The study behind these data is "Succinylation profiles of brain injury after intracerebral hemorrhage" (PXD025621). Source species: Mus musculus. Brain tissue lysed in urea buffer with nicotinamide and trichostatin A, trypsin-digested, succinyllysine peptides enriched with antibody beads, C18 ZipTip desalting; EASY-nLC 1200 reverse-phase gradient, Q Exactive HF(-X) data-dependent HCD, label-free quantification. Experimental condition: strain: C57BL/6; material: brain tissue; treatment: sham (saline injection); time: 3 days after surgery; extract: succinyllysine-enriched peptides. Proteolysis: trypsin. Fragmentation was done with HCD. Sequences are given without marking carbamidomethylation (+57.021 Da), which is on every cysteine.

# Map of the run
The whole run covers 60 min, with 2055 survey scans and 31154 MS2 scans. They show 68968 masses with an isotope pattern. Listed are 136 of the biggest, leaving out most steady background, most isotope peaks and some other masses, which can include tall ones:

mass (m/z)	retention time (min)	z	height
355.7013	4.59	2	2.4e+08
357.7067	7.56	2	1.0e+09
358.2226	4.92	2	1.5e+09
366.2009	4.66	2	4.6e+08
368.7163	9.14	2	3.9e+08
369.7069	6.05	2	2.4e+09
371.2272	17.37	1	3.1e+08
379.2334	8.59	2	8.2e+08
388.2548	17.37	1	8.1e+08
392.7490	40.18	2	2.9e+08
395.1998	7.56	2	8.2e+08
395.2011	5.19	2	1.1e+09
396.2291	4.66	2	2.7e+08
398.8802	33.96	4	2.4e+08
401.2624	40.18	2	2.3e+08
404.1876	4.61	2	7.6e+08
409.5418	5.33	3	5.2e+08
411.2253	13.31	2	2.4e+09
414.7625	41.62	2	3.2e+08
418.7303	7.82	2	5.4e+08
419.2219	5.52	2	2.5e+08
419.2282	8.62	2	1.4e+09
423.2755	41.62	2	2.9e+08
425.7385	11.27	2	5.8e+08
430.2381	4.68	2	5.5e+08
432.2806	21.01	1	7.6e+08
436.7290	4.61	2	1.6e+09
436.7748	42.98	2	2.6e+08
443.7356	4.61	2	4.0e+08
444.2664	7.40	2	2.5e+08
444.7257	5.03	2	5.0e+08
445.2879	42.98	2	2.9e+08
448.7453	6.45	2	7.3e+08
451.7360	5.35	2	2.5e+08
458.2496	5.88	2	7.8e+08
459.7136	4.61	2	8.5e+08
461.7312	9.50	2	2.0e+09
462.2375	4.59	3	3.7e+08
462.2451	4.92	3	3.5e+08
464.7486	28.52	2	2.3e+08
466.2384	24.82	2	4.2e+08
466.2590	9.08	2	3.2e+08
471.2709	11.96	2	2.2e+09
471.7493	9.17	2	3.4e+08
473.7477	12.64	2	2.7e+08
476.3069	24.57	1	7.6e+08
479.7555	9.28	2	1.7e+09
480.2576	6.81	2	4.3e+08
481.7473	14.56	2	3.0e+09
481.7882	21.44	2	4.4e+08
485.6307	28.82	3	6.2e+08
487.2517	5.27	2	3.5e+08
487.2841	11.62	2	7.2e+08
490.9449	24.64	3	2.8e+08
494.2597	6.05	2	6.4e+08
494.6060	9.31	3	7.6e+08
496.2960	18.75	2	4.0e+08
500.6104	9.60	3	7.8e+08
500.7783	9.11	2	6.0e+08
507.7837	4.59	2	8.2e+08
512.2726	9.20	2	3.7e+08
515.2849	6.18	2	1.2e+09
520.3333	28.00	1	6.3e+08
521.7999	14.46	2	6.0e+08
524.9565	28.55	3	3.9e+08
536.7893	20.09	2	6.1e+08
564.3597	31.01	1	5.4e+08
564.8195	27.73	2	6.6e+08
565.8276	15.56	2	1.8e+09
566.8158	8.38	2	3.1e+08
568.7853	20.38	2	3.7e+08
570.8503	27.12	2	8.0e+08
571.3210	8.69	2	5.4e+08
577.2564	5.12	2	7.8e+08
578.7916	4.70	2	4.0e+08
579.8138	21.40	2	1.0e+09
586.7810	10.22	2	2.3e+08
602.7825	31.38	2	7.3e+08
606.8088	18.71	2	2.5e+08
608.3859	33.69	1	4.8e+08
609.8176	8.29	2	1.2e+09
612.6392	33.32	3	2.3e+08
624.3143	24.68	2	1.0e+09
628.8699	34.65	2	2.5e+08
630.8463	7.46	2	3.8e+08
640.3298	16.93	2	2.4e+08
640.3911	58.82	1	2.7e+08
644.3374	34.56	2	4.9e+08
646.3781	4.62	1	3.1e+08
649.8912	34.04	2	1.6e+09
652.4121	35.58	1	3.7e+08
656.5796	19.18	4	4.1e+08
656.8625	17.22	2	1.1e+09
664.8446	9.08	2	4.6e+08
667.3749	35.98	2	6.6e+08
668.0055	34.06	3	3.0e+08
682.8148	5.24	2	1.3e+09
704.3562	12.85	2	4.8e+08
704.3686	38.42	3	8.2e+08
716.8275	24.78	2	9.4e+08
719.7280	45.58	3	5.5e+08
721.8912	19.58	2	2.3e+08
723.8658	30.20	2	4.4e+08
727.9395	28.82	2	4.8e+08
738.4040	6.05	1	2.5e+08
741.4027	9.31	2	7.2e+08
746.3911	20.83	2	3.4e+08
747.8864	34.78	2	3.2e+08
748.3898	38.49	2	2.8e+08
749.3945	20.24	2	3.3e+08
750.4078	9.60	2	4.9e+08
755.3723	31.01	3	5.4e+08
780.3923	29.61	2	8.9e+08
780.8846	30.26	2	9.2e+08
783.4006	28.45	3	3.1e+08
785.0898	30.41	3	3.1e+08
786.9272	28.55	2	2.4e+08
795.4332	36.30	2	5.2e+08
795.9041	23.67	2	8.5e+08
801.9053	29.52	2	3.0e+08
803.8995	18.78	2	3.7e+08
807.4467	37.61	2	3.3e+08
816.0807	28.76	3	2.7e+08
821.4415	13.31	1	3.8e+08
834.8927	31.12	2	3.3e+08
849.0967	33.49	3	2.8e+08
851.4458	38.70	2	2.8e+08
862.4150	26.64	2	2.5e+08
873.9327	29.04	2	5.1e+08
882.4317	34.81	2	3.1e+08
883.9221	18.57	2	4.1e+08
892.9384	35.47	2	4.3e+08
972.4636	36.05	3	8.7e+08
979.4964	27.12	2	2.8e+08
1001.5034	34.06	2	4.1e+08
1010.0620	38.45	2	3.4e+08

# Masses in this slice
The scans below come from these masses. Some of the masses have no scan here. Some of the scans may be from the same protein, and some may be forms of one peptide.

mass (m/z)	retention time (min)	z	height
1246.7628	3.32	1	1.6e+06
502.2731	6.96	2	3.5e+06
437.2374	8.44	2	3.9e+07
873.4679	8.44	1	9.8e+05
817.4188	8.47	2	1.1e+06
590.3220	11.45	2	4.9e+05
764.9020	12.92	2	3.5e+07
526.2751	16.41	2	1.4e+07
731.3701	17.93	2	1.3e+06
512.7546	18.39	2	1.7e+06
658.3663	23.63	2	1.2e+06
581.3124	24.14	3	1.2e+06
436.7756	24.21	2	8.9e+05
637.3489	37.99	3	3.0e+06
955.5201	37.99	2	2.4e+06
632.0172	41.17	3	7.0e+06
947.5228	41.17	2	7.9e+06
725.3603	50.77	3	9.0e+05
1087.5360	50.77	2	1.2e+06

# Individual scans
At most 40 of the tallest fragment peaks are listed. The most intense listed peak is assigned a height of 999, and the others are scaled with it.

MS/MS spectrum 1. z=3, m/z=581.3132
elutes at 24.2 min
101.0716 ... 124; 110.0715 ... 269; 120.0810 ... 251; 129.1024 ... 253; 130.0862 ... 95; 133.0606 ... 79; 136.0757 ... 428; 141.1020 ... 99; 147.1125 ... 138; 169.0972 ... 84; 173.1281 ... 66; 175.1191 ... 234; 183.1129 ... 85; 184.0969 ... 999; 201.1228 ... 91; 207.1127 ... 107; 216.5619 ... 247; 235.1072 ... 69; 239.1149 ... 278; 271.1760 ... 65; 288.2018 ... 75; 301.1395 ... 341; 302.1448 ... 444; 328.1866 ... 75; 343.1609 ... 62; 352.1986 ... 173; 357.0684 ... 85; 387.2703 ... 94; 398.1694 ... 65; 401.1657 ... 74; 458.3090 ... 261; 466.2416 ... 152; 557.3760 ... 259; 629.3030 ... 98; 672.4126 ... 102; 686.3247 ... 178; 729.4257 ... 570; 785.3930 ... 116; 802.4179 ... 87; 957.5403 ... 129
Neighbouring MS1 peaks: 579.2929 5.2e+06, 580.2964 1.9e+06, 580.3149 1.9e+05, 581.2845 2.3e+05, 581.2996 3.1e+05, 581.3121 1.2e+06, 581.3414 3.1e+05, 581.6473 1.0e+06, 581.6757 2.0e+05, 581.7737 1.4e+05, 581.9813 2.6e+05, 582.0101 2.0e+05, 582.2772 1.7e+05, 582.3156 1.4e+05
Fragment annotation:
175.1191  y1
288.2018  y2
387.2703  y3
458.3090  y4
557.3760  y5
672.4126  y6
729.4257  y7
957.5403  y8
239.1149  b2
352.1986  b3
466.2416  b4
629.3030  b5
686.3247  b6
785.3930  b7
271.1760  y2-NH3
328.1866  internal-VK(succ)
343.1609  internal-GDVA
401.1657  internal-K(succ)GD
110.0715  imm(H)
136.0757  imm(Y)
Best match: THINYGVK(succ)GDVAVIR [very high]

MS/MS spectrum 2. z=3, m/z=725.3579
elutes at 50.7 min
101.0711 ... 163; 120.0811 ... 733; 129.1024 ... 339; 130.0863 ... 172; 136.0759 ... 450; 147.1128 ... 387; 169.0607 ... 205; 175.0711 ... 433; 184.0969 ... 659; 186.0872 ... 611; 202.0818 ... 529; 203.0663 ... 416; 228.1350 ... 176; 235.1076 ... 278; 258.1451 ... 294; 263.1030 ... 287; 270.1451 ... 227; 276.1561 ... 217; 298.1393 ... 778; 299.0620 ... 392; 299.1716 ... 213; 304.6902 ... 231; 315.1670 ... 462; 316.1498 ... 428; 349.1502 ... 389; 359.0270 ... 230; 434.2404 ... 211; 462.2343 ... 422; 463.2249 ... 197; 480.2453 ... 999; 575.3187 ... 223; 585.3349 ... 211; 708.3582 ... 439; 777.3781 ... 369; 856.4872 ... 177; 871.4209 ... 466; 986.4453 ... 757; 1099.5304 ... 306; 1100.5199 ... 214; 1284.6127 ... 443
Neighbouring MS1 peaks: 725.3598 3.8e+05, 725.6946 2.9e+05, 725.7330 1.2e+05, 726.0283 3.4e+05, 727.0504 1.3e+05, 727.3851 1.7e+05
Fragment annotation:
147.1128  y1
276.1561  y2
480.2453  y4
708.3582  y5
871.4209  y6
986.4453  y7
1099.5304  y8
1284.6127  y10
203.0663  b2
316.1498  b3
777.3781  b7
129.1024  y1-H2O
130.0863  y1-NH3
258.1451  y2-H2O
462.2343  y4-H2O
298.1393  b3-H2O
175.0711  a2
186.0872  internal-GQ
202.0818  internal-SN
228.1350  internal-NL
235.1076  internal-FS
299.1716  internal-IGQ
315.1670  internal-SNL
349.1502  internal-FSN
101.0711  imm(Q)
120.0811  imm(F)
136.0759  imm(Y)
Best match: DSIFSNLIGQLDYK(succ)GFEK [very high]

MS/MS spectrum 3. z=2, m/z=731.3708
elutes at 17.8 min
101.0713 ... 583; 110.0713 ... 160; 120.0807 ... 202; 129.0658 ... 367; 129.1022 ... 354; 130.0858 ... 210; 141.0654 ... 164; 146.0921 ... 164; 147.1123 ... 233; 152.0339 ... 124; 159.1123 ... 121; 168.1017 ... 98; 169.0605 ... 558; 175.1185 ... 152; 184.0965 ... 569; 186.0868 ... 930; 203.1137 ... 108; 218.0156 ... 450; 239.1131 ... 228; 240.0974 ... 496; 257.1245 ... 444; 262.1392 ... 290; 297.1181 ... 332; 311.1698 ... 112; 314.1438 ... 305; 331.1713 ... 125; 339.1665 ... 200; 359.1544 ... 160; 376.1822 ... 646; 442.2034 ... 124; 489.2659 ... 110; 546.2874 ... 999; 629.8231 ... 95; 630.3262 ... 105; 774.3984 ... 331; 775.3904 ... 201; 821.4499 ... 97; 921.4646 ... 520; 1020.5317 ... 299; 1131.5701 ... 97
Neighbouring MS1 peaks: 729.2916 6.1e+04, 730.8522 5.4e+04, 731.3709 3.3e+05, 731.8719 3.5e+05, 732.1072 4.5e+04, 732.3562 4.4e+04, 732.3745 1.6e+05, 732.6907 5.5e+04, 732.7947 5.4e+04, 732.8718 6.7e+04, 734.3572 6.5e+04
Fragment annotation:
147.1123  y1
262.1392  y2
376.1822  y3
489.2659  y4
546.2874  y5
774.3984  y6
921.4646  y7
1020.5317  y8
186.0868  b2
314.1438  b3
442.2034  b4
129.1022  y1-H2O
130.0858  y1-NH3
359.1544  y3-NH3
1131.5701  y9-NH3
629.8231  y10-H2O²⁺
169.0605  b2-NH3
297.1181  b3-NH3
257.1245  internal-QQ
101.0713  imm(Q)
120.0807  imm(F)
630.3262  y10-H2O²⁺+i
Best match: GQQQVFK(succ)GLNDK [very high]

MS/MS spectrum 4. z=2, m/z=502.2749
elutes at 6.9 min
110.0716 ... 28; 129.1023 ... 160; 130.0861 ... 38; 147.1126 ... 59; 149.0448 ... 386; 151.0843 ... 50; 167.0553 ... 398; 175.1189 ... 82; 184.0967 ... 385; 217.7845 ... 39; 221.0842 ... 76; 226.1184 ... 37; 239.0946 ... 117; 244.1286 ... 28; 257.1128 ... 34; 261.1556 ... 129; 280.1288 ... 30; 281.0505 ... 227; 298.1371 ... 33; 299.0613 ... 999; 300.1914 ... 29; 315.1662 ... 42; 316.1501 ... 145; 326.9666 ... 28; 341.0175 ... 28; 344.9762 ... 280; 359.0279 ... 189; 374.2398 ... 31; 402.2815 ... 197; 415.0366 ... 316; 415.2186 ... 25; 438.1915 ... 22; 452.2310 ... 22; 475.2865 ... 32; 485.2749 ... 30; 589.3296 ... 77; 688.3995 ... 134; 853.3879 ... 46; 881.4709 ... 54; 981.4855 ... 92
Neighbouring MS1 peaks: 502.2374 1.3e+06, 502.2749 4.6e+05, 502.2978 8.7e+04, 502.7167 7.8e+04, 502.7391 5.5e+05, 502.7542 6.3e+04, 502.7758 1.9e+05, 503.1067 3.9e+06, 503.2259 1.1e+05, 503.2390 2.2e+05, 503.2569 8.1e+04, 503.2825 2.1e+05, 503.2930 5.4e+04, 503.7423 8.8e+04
Fragment annotation:
147.1126  y1
261.1556  y2
374.2398  y3
475.2865  y4
589.3296  y5
688.3995  y6
316.1501  b2
415.2186  b3
129.1023  y1-H2O
130.0861  y1-NH3
244.1286  y2-NH3
298.1371  b2-H2O
Best match: SK(succ)VNTLNK [low]

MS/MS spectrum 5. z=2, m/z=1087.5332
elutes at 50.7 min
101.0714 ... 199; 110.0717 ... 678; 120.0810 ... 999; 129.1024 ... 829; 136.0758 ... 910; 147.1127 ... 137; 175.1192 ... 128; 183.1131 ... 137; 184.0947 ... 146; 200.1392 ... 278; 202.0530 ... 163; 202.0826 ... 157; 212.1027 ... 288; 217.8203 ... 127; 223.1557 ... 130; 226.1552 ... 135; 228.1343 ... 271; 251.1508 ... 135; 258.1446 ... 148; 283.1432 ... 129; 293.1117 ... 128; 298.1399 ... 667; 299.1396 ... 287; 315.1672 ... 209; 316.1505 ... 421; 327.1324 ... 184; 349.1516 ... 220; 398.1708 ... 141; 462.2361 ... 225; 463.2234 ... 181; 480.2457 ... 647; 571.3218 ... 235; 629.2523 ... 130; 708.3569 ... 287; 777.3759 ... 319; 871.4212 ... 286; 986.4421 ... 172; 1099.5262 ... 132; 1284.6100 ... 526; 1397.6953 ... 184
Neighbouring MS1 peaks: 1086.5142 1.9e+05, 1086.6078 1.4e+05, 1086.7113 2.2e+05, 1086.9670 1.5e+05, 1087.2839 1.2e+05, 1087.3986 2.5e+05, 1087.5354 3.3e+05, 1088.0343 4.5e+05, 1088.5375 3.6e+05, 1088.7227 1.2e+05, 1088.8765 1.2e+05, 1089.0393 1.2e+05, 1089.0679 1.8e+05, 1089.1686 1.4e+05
The same neutral mass as scan 2, at another charge and at about the same time. The peaks in common include that scan's b7, y1, y4, y5, y6, y7, y8 and y10.
Fragment annotation:
147.1127  y1
480.2457  y4
708.3569  y5
871.4212  y6
986.4421  y7
1099.5262  y8
1284.6100  y10
1397.6953  y11
316.1505  b3
463.2234  b4
777.3759  b7
129.1024  y1-H2O
258.1446  y2-H2O
462.2361  y4-H2O
298.1399  b3-H2O
200.1392  internal-NL-CO
202.0826  internal-SN
228.1343  internal-NL
315.1672  internal-SNL
349.1516  internal-FSN
101.0714  imm(Q)
120.0810  imm(F)
136.0758  imm(Y)
Best match: DSIFSNLIGQLDYK(succ)GFEK [very high]

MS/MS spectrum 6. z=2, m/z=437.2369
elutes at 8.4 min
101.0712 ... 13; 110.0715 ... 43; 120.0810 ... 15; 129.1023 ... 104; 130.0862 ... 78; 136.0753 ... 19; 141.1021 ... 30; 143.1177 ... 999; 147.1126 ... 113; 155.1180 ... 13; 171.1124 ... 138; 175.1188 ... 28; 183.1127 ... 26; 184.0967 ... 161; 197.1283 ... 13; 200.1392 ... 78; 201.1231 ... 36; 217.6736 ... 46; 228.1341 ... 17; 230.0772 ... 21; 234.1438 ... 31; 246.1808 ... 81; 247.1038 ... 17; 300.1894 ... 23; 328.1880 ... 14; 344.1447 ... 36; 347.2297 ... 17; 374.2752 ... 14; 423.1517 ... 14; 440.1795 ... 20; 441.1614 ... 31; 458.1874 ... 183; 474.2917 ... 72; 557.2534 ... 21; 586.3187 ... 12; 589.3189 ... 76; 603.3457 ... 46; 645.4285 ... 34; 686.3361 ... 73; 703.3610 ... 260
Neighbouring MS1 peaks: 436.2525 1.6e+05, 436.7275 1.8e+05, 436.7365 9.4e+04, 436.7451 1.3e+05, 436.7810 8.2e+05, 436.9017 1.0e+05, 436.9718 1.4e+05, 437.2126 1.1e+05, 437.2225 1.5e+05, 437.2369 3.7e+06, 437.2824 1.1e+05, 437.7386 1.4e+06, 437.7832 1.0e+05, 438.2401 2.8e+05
Fragment annotation:
147.1126  y1
246.1808  y2
474.2917  y3
589.3189  y4
703.3610  y5
171.1124  b2
129.1023  y1-H2O
130.0862  y1-NH3
686.3361  y5-NH3
143.1177  a2
200.1392  internal-LN-CO
228.1341  internal-LN
230.0772  internal-ND
300.1894  internal-K(succ)V-CO
328.1880  internal-K(succ)V
344.1447  internal-DK(succ)
458.1874  internal-NDK(succ)
557.2534  internal-NDK(succ)V
Best match: GLNDK(succ)VK [very high]

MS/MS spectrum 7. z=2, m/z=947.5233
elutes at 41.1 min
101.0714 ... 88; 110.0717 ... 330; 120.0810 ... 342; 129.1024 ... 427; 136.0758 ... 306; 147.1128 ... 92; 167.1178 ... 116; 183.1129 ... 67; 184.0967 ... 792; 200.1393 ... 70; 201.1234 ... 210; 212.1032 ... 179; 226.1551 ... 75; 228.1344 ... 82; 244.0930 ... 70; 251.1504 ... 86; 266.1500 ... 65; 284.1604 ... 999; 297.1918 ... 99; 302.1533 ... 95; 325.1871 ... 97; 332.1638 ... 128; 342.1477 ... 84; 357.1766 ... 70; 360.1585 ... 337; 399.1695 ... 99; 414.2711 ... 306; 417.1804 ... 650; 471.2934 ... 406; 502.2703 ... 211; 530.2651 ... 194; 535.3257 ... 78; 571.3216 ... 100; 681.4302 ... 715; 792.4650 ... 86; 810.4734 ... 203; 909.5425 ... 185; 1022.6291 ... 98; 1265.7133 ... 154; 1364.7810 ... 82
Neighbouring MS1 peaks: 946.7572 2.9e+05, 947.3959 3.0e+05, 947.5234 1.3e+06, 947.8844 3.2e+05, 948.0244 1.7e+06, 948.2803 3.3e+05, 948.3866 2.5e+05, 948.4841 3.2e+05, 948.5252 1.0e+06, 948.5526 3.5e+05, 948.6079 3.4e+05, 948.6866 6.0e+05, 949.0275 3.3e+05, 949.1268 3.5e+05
Fragment annotation:
147.1128  y1
414.2711  y4
471.2934  y5
681.4302  y7
810.4734  y8
909.5425  y9
1022.6291  y10
1265.7133  y12
1364.7810  y13
360.1585  b2
417.1804  b3
530.2651  b4
129.1024  y1-H2O
792.4650  y8-H2O
342.1477  b2-H2O
399.1695  b3-H2O
201.1234  a1
332.1638  a2
502.2703  a4
212.1032  internal-GPG
244.0930  internal-DQ
302.1533  internal-MGL
325.1871  internal-LGPG
357.1766  internal-DQL
535.3257  internal-PLGPGI
101.0714  imm(Q)
Best match: K(succ)MGLVDQLVEPLGPGIK [very high]

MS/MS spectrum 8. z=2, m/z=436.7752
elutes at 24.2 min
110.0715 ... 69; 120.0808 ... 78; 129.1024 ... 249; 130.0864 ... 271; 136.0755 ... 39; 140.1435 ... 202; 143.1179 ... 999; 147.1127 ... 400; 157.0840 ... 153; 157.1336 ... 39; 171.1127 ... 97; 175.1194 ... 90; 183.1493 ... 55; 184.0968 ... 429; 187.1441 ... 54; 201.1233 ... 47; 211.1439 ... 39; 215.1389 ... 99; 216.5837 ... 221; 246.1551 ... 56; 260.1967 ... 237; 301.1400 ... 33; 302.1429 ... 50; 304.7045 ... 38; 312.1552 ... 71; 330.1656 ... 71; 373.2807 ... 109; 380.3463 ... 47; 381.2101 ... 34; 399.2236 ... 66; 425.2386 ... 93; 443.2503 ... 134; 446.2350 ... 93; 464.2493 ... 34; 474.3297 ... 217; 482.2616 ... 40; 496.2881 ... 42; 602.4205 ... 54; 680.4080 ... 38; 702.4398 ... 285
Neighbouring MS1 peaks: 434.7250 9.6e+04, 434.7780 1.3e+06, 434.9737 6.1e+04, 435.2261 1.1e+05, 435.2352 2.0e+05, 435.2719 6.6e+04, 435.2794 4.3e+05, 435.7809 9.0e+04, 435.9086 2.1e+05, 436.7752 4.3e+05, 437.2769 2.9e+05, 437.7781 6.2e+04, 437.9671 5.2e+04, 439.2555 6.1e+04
Fragment annotation:
147.1127  y1
260.1967  y2
373.2807  y3
474.3297  y4
702.4398  y5
171.1127  b2
399.2236  b3
129.1024  y1-H2O
130.0864  y1-NH3
381.2101  b3-H2O
482.2616  b4-H2O
143.1179  a2
187.1441  internal-TL-CO
215.1389  internal-TL
312.1552  internal-K(succ)T-H2O
330.1656  internal-K(succ)T
425.2386  internal-LK(succ)T-H2O
443.2503  internal-LK(succ)T
Best match: GLK(succ)TLLK [high]

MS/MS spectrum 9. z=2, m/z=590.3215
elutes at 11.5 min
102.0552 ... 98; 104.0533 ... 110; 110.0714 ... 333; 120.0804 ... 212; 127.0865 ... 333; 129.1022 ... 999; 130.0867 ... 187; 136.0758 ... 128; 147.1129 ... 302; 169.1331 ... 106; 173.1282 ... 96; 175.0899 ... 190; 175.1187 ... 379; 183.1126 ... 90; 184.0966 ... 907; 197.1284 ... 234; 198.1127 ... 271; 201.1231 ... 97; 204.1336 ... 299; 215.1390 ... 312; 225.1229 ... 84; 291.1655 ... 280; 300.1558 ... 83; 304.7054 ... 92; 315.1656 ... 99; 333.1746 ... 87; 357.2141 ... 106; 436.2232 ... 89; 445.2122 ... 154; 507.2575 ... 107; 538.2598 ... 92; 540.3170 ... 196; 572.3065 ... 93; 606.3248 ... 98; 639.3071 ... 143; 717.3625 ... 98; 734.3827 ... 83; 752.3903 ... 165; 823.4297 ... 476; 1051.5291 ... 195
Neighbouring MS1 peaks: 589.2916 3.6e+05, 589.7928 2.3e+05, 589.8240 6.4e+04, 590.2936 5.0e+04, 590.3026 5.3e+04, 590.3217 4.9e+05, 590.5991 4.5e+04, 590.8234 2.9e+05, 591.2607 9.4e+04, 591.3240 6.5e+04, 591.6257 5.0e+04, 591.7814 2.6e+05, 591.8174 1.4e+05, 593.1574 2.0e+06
Fragment annotation:
175.1187  y1
538.2598  y4
639.3071  y5
752.3903  y6
823.4297  y7
1051.5291  y8
357.2141  b2
734.3827  y6-H2O
102.0552  imm(E)
120.0804  imm(F)
Best match: KK(succ)ALTSFER [very high]

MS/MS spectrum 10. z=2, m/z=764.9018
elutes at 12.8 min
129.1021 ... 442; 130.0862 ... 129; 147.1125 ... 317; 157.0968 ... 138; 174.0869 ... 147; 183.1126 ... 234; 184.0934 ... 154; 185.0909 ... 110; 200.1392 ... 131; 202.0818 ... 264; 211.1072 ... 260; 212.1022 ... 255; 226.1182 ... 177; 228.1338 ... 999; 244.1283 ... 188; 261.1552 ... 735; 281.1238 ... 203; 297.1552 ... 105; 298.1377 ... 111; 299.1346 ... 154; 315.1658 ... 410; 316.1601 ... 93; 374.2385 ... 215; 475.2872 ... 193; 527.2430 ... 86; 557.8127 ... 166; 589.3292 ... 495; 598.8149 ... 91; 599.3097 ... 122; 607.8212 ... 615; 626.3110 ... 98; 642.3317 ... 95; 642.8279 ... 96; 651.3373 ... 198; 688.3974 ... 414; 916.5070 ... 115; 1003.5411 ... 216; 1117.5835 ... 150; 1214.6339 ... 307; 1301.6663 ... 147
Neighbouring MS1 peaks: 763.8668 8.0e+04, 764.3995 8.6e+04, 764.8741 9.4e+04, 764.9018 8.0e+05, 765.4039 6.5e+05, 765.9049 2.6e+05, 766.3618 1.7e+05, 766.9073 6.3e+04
Fragment annotation:
147.1125  y1
261.1552  y2
374.2385  y3
475.2872  y4
589.3292  y5
688.3974  y6
916.5070  y7
1003.5411  y8
1117.5835  y9
1214.6339  y10
607.8212  y10²⁺
1301.6663  y11
651.3373  y11²⁺
228.1338  b2
315.1658  b3
129.1021  y1-H2O
130.0862  y1-NH3
244.1283  y2-NH3
598.8149  y10-H2O²⁺
599.3097  y10-NH3²⁺
642.3317  y11-H2O²⁺
642.8279  y11-NH3²⁺
211.1072  b2-NH3
297.1552  b3-H2O
298.1377  b3-NH3
626.3110  b11-NH3²⁺
200.1392  a2
157.0968  internal-SP-CO
174.0869  internal-NS-CO
185.0909  internal-SP
202.0818  internal-NS
212.1022  internal-PN
281.1238  internal-NSP-H2O
299.1346  internal-NSP
527.2430  internal-PNSK(succ)
Best match: INSPNSK(succ)VNTLNK [very high]

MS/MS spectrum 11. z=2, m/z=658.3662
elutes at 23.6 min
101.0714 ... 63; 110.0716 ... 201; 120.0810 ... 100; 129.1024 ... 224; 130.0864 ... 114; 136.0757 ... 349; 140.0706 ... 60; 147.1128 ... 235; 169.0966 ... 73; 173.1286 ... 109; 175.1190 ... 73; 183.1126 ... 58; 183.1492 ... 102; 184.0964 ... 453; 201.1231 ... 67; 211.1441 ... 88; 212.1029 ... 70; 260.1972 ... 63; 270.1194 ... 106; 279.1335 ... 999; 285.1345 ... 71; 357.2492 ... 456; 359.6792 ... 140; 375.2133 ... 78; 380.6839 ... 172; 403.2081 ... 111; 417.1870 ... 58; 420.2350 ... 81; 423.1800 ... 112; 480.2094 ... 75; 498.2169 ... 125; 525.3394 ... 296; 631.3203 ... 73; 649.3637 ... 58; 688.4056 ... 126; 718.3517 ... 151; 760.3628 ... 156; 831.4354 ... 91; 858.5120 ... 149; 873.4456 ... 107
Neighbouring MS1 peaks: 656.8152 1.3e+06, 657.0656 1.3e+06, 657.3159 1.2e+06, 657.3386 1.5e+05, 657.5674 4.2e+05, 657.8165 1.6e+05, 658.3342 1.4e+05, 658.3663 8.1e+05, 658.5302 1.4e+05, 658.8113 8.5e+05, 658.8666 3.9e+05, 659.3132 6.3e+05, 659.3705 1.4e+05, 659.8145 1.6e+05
Fragment annotation:
147.1128  y1
260.1972  y2
357.2492  y3
525.3394  y5
688.4056  y6
858.5120  y8
129.1024  y1-H2O
130.0864  y1-NH3
212.1029  b2-H2O
498.2169  b4-NH3
101.0714  a1
649.3637  precursor-H2O²⁺
136.0757  imm(Y)
Best match: QTK(succ)GLYPAPLK [very high]

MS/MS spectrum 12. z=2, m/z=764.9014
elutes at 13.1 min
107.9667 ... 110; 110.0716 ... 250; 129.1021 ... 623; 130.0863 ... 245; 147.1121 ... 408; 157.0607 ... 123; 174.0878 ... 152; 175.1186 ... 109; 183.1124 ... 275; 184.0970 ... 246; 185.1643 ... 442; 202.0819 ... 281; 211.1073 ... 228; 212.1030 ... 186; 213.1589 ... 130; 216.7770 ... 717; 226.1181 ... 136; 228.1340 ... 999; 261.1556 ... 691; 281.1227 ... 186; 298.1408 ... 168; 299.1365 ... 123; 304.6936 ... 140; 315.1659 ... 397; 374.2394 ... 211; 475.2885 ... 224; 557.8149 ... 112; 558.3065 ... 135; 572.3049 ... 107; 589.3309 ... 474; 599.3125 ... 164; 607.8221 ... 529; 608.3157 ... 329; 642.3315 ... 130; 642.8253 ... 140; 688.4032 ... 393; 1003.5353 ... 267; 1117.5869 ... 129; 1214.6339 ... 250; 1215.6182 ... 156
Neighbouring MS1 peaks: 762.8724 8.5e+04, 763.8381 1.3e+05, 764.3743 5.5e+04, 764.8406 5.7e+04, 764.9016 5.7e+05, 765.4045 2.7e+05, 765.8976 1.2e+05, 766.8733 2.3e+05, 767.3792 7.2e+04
The same precursor as scan 10 and at about the same time. Shared peaks include scan 10's y3, y4, y5, y6, y8, y9, y10 and y10²⁺.
Fragment annotation:
147.1121  y1
261.1556  y2
374.2394  y3
475.2885  y4
589.3309  y5
688.4032  y6
1003.5353  y8
1117.5869  y9
1214.6339  y10
607.8221  y10²⁺
228.1340  b2
315.1659  b3
129.1021  y1-H2O
130.0863  y1-NH3
572.3049  y5-NH3
599.3125  y10-NH3²⁺
642.3315  y11-H2O²⁺
642.8253  y11-NH3²⁺
211.1073  b2-NH3
298.1408  b3-NH3
174.0878  internal-NS-CO
202.0819  internal-NS
212.1030  internal-PN
281.1227  internal-NSP-H2O
299.1365  internal-NSP
Best match: INSPNSK(succ)VNTLNK [very high]

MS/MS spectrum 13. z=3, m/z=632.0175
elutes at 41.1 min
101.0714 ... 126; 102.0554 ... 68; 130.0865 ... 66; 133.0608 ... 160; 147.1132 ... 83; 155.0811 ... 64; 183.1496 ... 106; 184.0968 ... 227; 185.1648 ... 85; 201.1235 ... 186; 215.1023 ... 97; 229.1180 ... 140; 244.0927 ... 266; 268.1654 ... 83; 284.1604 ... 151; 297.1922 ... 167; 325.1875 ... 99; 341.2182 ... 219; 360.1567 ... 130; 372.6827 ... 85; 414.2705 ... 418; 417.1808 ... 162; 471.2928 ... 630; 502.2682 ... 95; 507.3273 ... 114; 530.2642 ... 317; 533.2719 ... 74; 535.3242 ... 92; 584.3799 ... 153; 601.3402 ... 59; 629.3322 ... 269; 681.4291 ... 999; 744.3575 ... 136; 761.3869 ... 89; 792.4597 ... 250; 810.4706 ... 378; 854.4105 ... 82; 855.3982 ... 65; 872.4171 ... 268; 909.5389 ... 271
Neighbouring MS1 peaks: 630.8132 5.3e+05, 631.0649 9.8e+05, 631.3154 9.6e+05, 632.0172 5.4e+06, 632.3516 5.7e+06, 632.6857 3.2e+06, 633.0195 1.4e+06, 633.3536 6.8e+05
The same neutral mass as scan 7, at another charge and at about the same time. Shared peaks include scan 7's b3, b4, y1, y4, y5, y7, y8 and y9.
Fragment annotation:
147.1132  y1
414.2705  y4
471.2928  y5
584.3799  y6
681.4291  y7
341.2182  y7²⁺
810.4706  y8
909.5389  y9
360.1567  b2
417.1808  b3
530.2642  b4
629.3322  b5
744.3575  b6
372.6827  b6²⁺
872.4171  b7
130.0865  y1-NH3
792.4597  y8-H2O
854.4105  b7-H2O
855.3982  b7-NH3
201.1235  a1
502.2682  a4
601.3402  a5
155.0811  internal-GP
215.1023  internal-VD
229.1180  internal-VE
244.0927  internal-DQ
268.1654  internal-PLG
325.1875  internal-LGPG
535.3242  internal-PLGPGI
101.0714  imm(Q)
102.0554  imm(E)
Best match: K(succ)MGLVDQLVEPLGPGIK [very high]

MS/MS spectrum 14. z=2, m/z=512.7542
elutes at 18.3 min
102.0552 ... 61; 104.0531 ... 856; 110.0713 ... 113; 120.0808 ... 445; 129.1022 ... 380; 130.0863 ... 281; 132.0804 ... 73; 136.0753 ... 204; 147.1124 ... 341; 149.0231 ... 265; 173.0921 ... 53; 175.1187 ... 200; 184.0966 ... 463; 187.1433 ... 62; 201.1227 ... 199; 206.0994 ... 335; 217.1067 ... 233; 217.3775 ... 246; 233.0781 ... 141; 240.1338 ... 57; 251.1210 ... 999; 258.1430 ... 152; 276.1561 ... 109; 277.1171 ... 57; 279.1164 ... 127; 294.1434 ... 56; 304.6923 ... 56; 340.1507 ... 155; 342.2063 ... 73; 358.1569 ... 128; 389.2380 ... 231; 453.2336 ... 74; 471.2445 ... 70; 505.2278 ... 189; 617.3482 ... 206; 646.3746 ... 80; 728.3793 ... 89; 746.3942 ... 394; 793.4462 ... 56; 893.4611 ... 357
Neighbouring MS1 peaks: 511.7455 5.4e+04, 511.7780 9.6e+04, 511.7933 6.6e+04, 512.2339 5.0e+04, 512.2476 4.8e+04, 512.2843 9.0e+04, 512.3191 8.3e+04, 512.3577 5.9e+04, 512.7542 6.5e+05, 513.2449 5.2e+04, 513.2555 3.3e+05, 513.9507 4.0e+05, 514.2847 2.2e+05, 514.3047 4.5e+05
Fragment annotation:
147.1124  y1
276.1561  y2
389.2380  y3
617.3482  y4
746.3942  y5
893.4611  y6
279.1164  b2
129.1022  y1-H2O
130.0863  y1-NH3
258.1430  y2-H2O
728.3793  y5-H2O
251.1210  a2
277.1171  internal-FE
453.2336  internal-EK(succ)L-H2O
471.2445  internal-EK(succ)L
505.2278  internal-FEK(succ)
102.0552  imm(E)
104.0531  imm(M)
120.0808  imm(F)
Best match: MFEK(succ)LEK [very high]

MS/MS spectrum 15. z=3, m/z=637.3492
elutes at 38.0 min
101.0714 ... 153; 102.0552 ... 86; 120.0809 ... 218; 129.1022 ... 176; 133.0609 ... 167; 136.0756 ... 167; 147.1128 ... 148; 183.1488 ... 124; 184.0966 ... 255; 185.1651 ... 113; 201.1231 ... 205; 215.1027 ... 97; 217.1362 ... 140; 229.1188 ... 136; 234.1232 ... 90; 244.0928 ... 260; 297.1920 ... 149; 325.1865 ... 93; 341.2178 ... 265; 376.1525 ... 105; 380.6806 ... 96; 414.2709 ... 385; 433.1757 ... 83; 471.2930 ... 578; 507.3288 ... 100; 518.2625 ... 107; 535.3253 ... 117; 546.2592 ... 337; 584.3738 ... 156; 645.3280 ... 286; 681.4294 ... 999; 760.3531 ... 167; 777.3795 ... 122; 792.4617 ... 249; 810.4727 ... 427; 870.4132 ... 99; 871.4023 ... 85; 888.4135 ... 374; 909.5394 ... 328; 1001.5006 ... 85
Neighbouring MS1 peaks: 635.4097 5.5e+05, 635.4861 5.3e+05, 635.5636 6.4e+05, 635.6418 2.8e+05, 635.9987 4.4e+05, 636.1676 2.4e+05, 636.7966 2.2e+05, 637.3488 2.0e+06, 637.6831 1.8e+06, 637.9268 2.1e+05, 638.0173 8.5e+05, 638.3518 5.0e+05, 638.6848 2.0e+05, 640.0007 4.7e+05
Relative to scan 7, this peptide measures about 15.99 Da heavier. Recurring here: scan 7's y1, y4, y5, y7, y8 and y9. Shifted by that mass: scan 7's b2 to 376.1525, b3 to 433.1757, b4 to 546.2592.
Fragment annotation:
147.1128  y1
414.2709  y4
471.2930  y5
584.3738  y6
681.4294  y7
341.2178  y7²⁺
810.4727  y8
909.5394  y9
376.1525  b2
433.1757  b3
546.2592  b4
645.3280  b5
760.3531  b6
380.6806  b6²⁺
888.4135  b7
1001.5006  b8
129.1022  y1-H2O
792.4617  y8-H2O
201.1231  a1
518.2625  a4
215.1027  internal-VD
229.1188  internal-VE
244.0928  internal-DQ
325.1865  internal-LGPG
535.3253  internal-PLGPGI
101.0714  imm(Q)
102.0552  imm(E)
Best match: K(succ)M(ox)GLVDQLVEPLGPGIK [very high]

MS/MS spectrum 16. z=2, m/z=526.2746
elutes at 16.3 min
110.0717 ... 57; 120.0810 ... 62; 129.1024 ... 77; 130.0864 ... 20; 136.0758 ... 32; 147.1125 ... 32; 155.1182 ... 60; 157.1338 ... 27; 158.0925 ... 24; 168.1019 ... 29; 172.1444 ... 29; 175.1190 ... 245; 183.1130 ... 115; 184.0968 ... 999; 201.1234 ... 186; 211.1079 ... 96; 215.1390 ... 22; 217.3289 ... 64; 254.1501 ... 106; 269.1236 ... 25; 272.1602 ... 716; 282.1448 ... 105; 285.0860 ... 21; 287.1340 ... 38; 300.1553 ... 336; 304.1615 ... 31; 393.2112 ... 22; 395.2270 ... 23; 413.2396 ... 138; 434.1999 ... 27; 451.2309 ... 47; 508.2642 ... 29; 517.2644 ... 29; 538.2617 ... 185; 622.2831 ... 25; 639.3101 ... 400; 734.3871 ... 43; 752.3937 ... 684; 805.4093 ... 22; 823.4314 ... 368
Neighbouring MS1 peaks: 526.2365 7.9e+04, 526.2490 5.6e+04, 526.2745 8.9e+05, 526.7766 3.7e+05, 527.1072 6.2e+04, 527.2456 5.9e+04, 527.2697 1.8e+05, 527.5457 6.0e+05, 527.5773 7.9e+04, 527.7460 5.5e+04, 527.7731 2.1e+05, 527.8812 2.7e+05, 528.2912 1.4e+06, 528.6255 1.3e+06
Compared with scan 9, the neutral mass is about 128.09 Da lighter. Recurring here: scan 9's y1, y4, y5, y6 and y7.
Fragment annotation:
175.1190  y1
304.1615  y2
451.2309  y3
538.2617  y4
639.3101  y5
752.3937  y6
823.4314  y7
300.1553  b2
413.2396  b3
158.0925  y1-NH3
287.1340  y2-NH3
434.1999  y3-NH3
622.2831  y5-NH3
734.3871  y6-H2O
282.1448  b2-H2O
395.2270  b3-H2O
201.1234  a1
272.1602  a2
517.2644  precursor-H2O²⁺
215.1390  internal-LT
120.0810  imm(F)
Best match: K(succ)ALTSFER [very high]

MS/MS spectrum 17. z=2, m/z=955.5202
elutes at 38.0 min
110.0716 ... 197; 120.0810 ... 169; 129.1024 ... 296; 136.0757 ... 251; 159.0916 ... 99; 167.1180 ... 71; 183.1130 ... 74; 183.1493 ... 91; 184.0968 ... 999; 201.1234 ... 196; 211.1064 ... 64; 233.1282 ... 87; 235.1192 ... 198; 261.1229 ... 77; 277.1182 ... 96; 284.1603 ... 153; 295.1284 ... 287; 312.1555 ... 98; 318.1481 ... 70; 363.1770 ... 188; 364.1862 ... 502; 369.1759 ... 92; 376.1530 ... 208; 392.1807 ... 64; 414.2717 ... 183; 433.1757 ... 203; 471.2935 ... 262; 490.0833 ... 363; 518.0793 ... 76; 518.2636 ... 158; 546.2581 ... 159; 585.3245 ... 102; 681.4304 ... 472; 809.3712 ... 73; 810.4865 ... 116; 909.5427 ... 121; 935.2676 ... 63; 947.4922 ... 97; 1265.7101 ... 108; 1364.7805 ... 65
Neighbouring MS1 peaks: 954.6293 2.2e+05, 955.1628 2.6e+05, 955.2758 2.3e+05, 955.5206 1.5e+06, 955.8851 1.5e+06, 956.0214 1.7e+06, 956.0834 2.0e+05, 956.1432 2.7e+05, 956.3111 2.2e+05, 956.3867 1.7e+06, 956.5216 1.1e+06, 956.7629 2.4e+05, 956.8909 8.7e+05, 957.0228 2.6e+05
Same neutral mass as scan 15, in a different charge state and at about the same time. Recurring here: scan 15's b2, b3, b4, y4, y5, y7 and y9.
Fragment annotation:
414.2717  y4
471.2935  y5
681.4304  y7
909.5427  y9
1265.7101  y12
1364.7805  y13
376.1530  b2
433.1757  b3
546.2581  b4
129.1024  y1-H2O
312.1555  b2-CH4SO
369.1759  b3-CH4SO
201.1234  a1
518.2636  a4
318.1481  internal-M(ox)GL
Best match: K(succ)M(ox)GLVDQLVEPLGPGIK [very high]

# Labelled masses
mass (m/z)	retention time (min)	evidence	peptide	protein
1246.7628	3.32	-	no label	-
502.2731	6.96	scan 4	SK(succ)VNTLNK (only a guess)	Hadha, if the peptide is right
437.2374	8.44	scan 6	GLNDK(succ)VK	Hadha
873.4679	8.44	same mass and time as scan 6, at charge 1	GLNDK(succ)VK	Hadha
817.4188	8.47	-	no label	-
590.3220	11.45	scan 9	KK(succ)ALTSFER	Hadha
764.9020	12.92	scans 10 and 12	INSPNSK(succ)VNTLNK	Hadha
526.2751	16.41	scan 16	K(succ)ALTSFER	Hadha
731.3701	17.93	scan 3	GQQQVFK(succ)GLNDK	Hadha
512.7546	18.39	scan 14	MFEK(succ)LEK	Hadha
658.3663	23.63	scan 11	QTK(succ)GLYPAPLK	Hadha
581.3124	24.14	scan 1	THINYGVK(succ)GDVAVIR	Hadha
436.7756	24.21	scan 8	GLK(succ)TLLK	Hadha
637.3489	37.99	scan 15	K(succ)M(ox)GLVDQLVEPLGPGIK	Hadha
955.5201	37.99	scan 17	K(succ)M(ox)GLVDQLVEPLGPGIK	Hadha
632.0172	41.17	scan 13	K(succ)MGLVDQLVEPLGPGIK	Hadha
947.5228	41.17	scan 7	K(succ)MGLVDQLVEPLGPGIK	Hadha
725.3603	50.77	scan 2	DSIFSNLIGQLDYK(succ)GFEK	Hadha
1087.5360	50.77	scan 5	DSIFSNLIGQLDYK(succ)GFEK	Hadha

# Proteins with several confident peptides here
- Scans 1, 2, 3, 5, 6, 7, 8, 9, 10, 11, 12, 13, 14, 15, 16 and 17: 11 peptides of Trifunctional enzyme subunit alpha, mitochondrial (Hadha, Q8BMS1). These scans cover residues 39-66, 126-132, 214-230, 293-303, 384-390 and 400-440 of its 763 residues. Scan 4 may belong here too.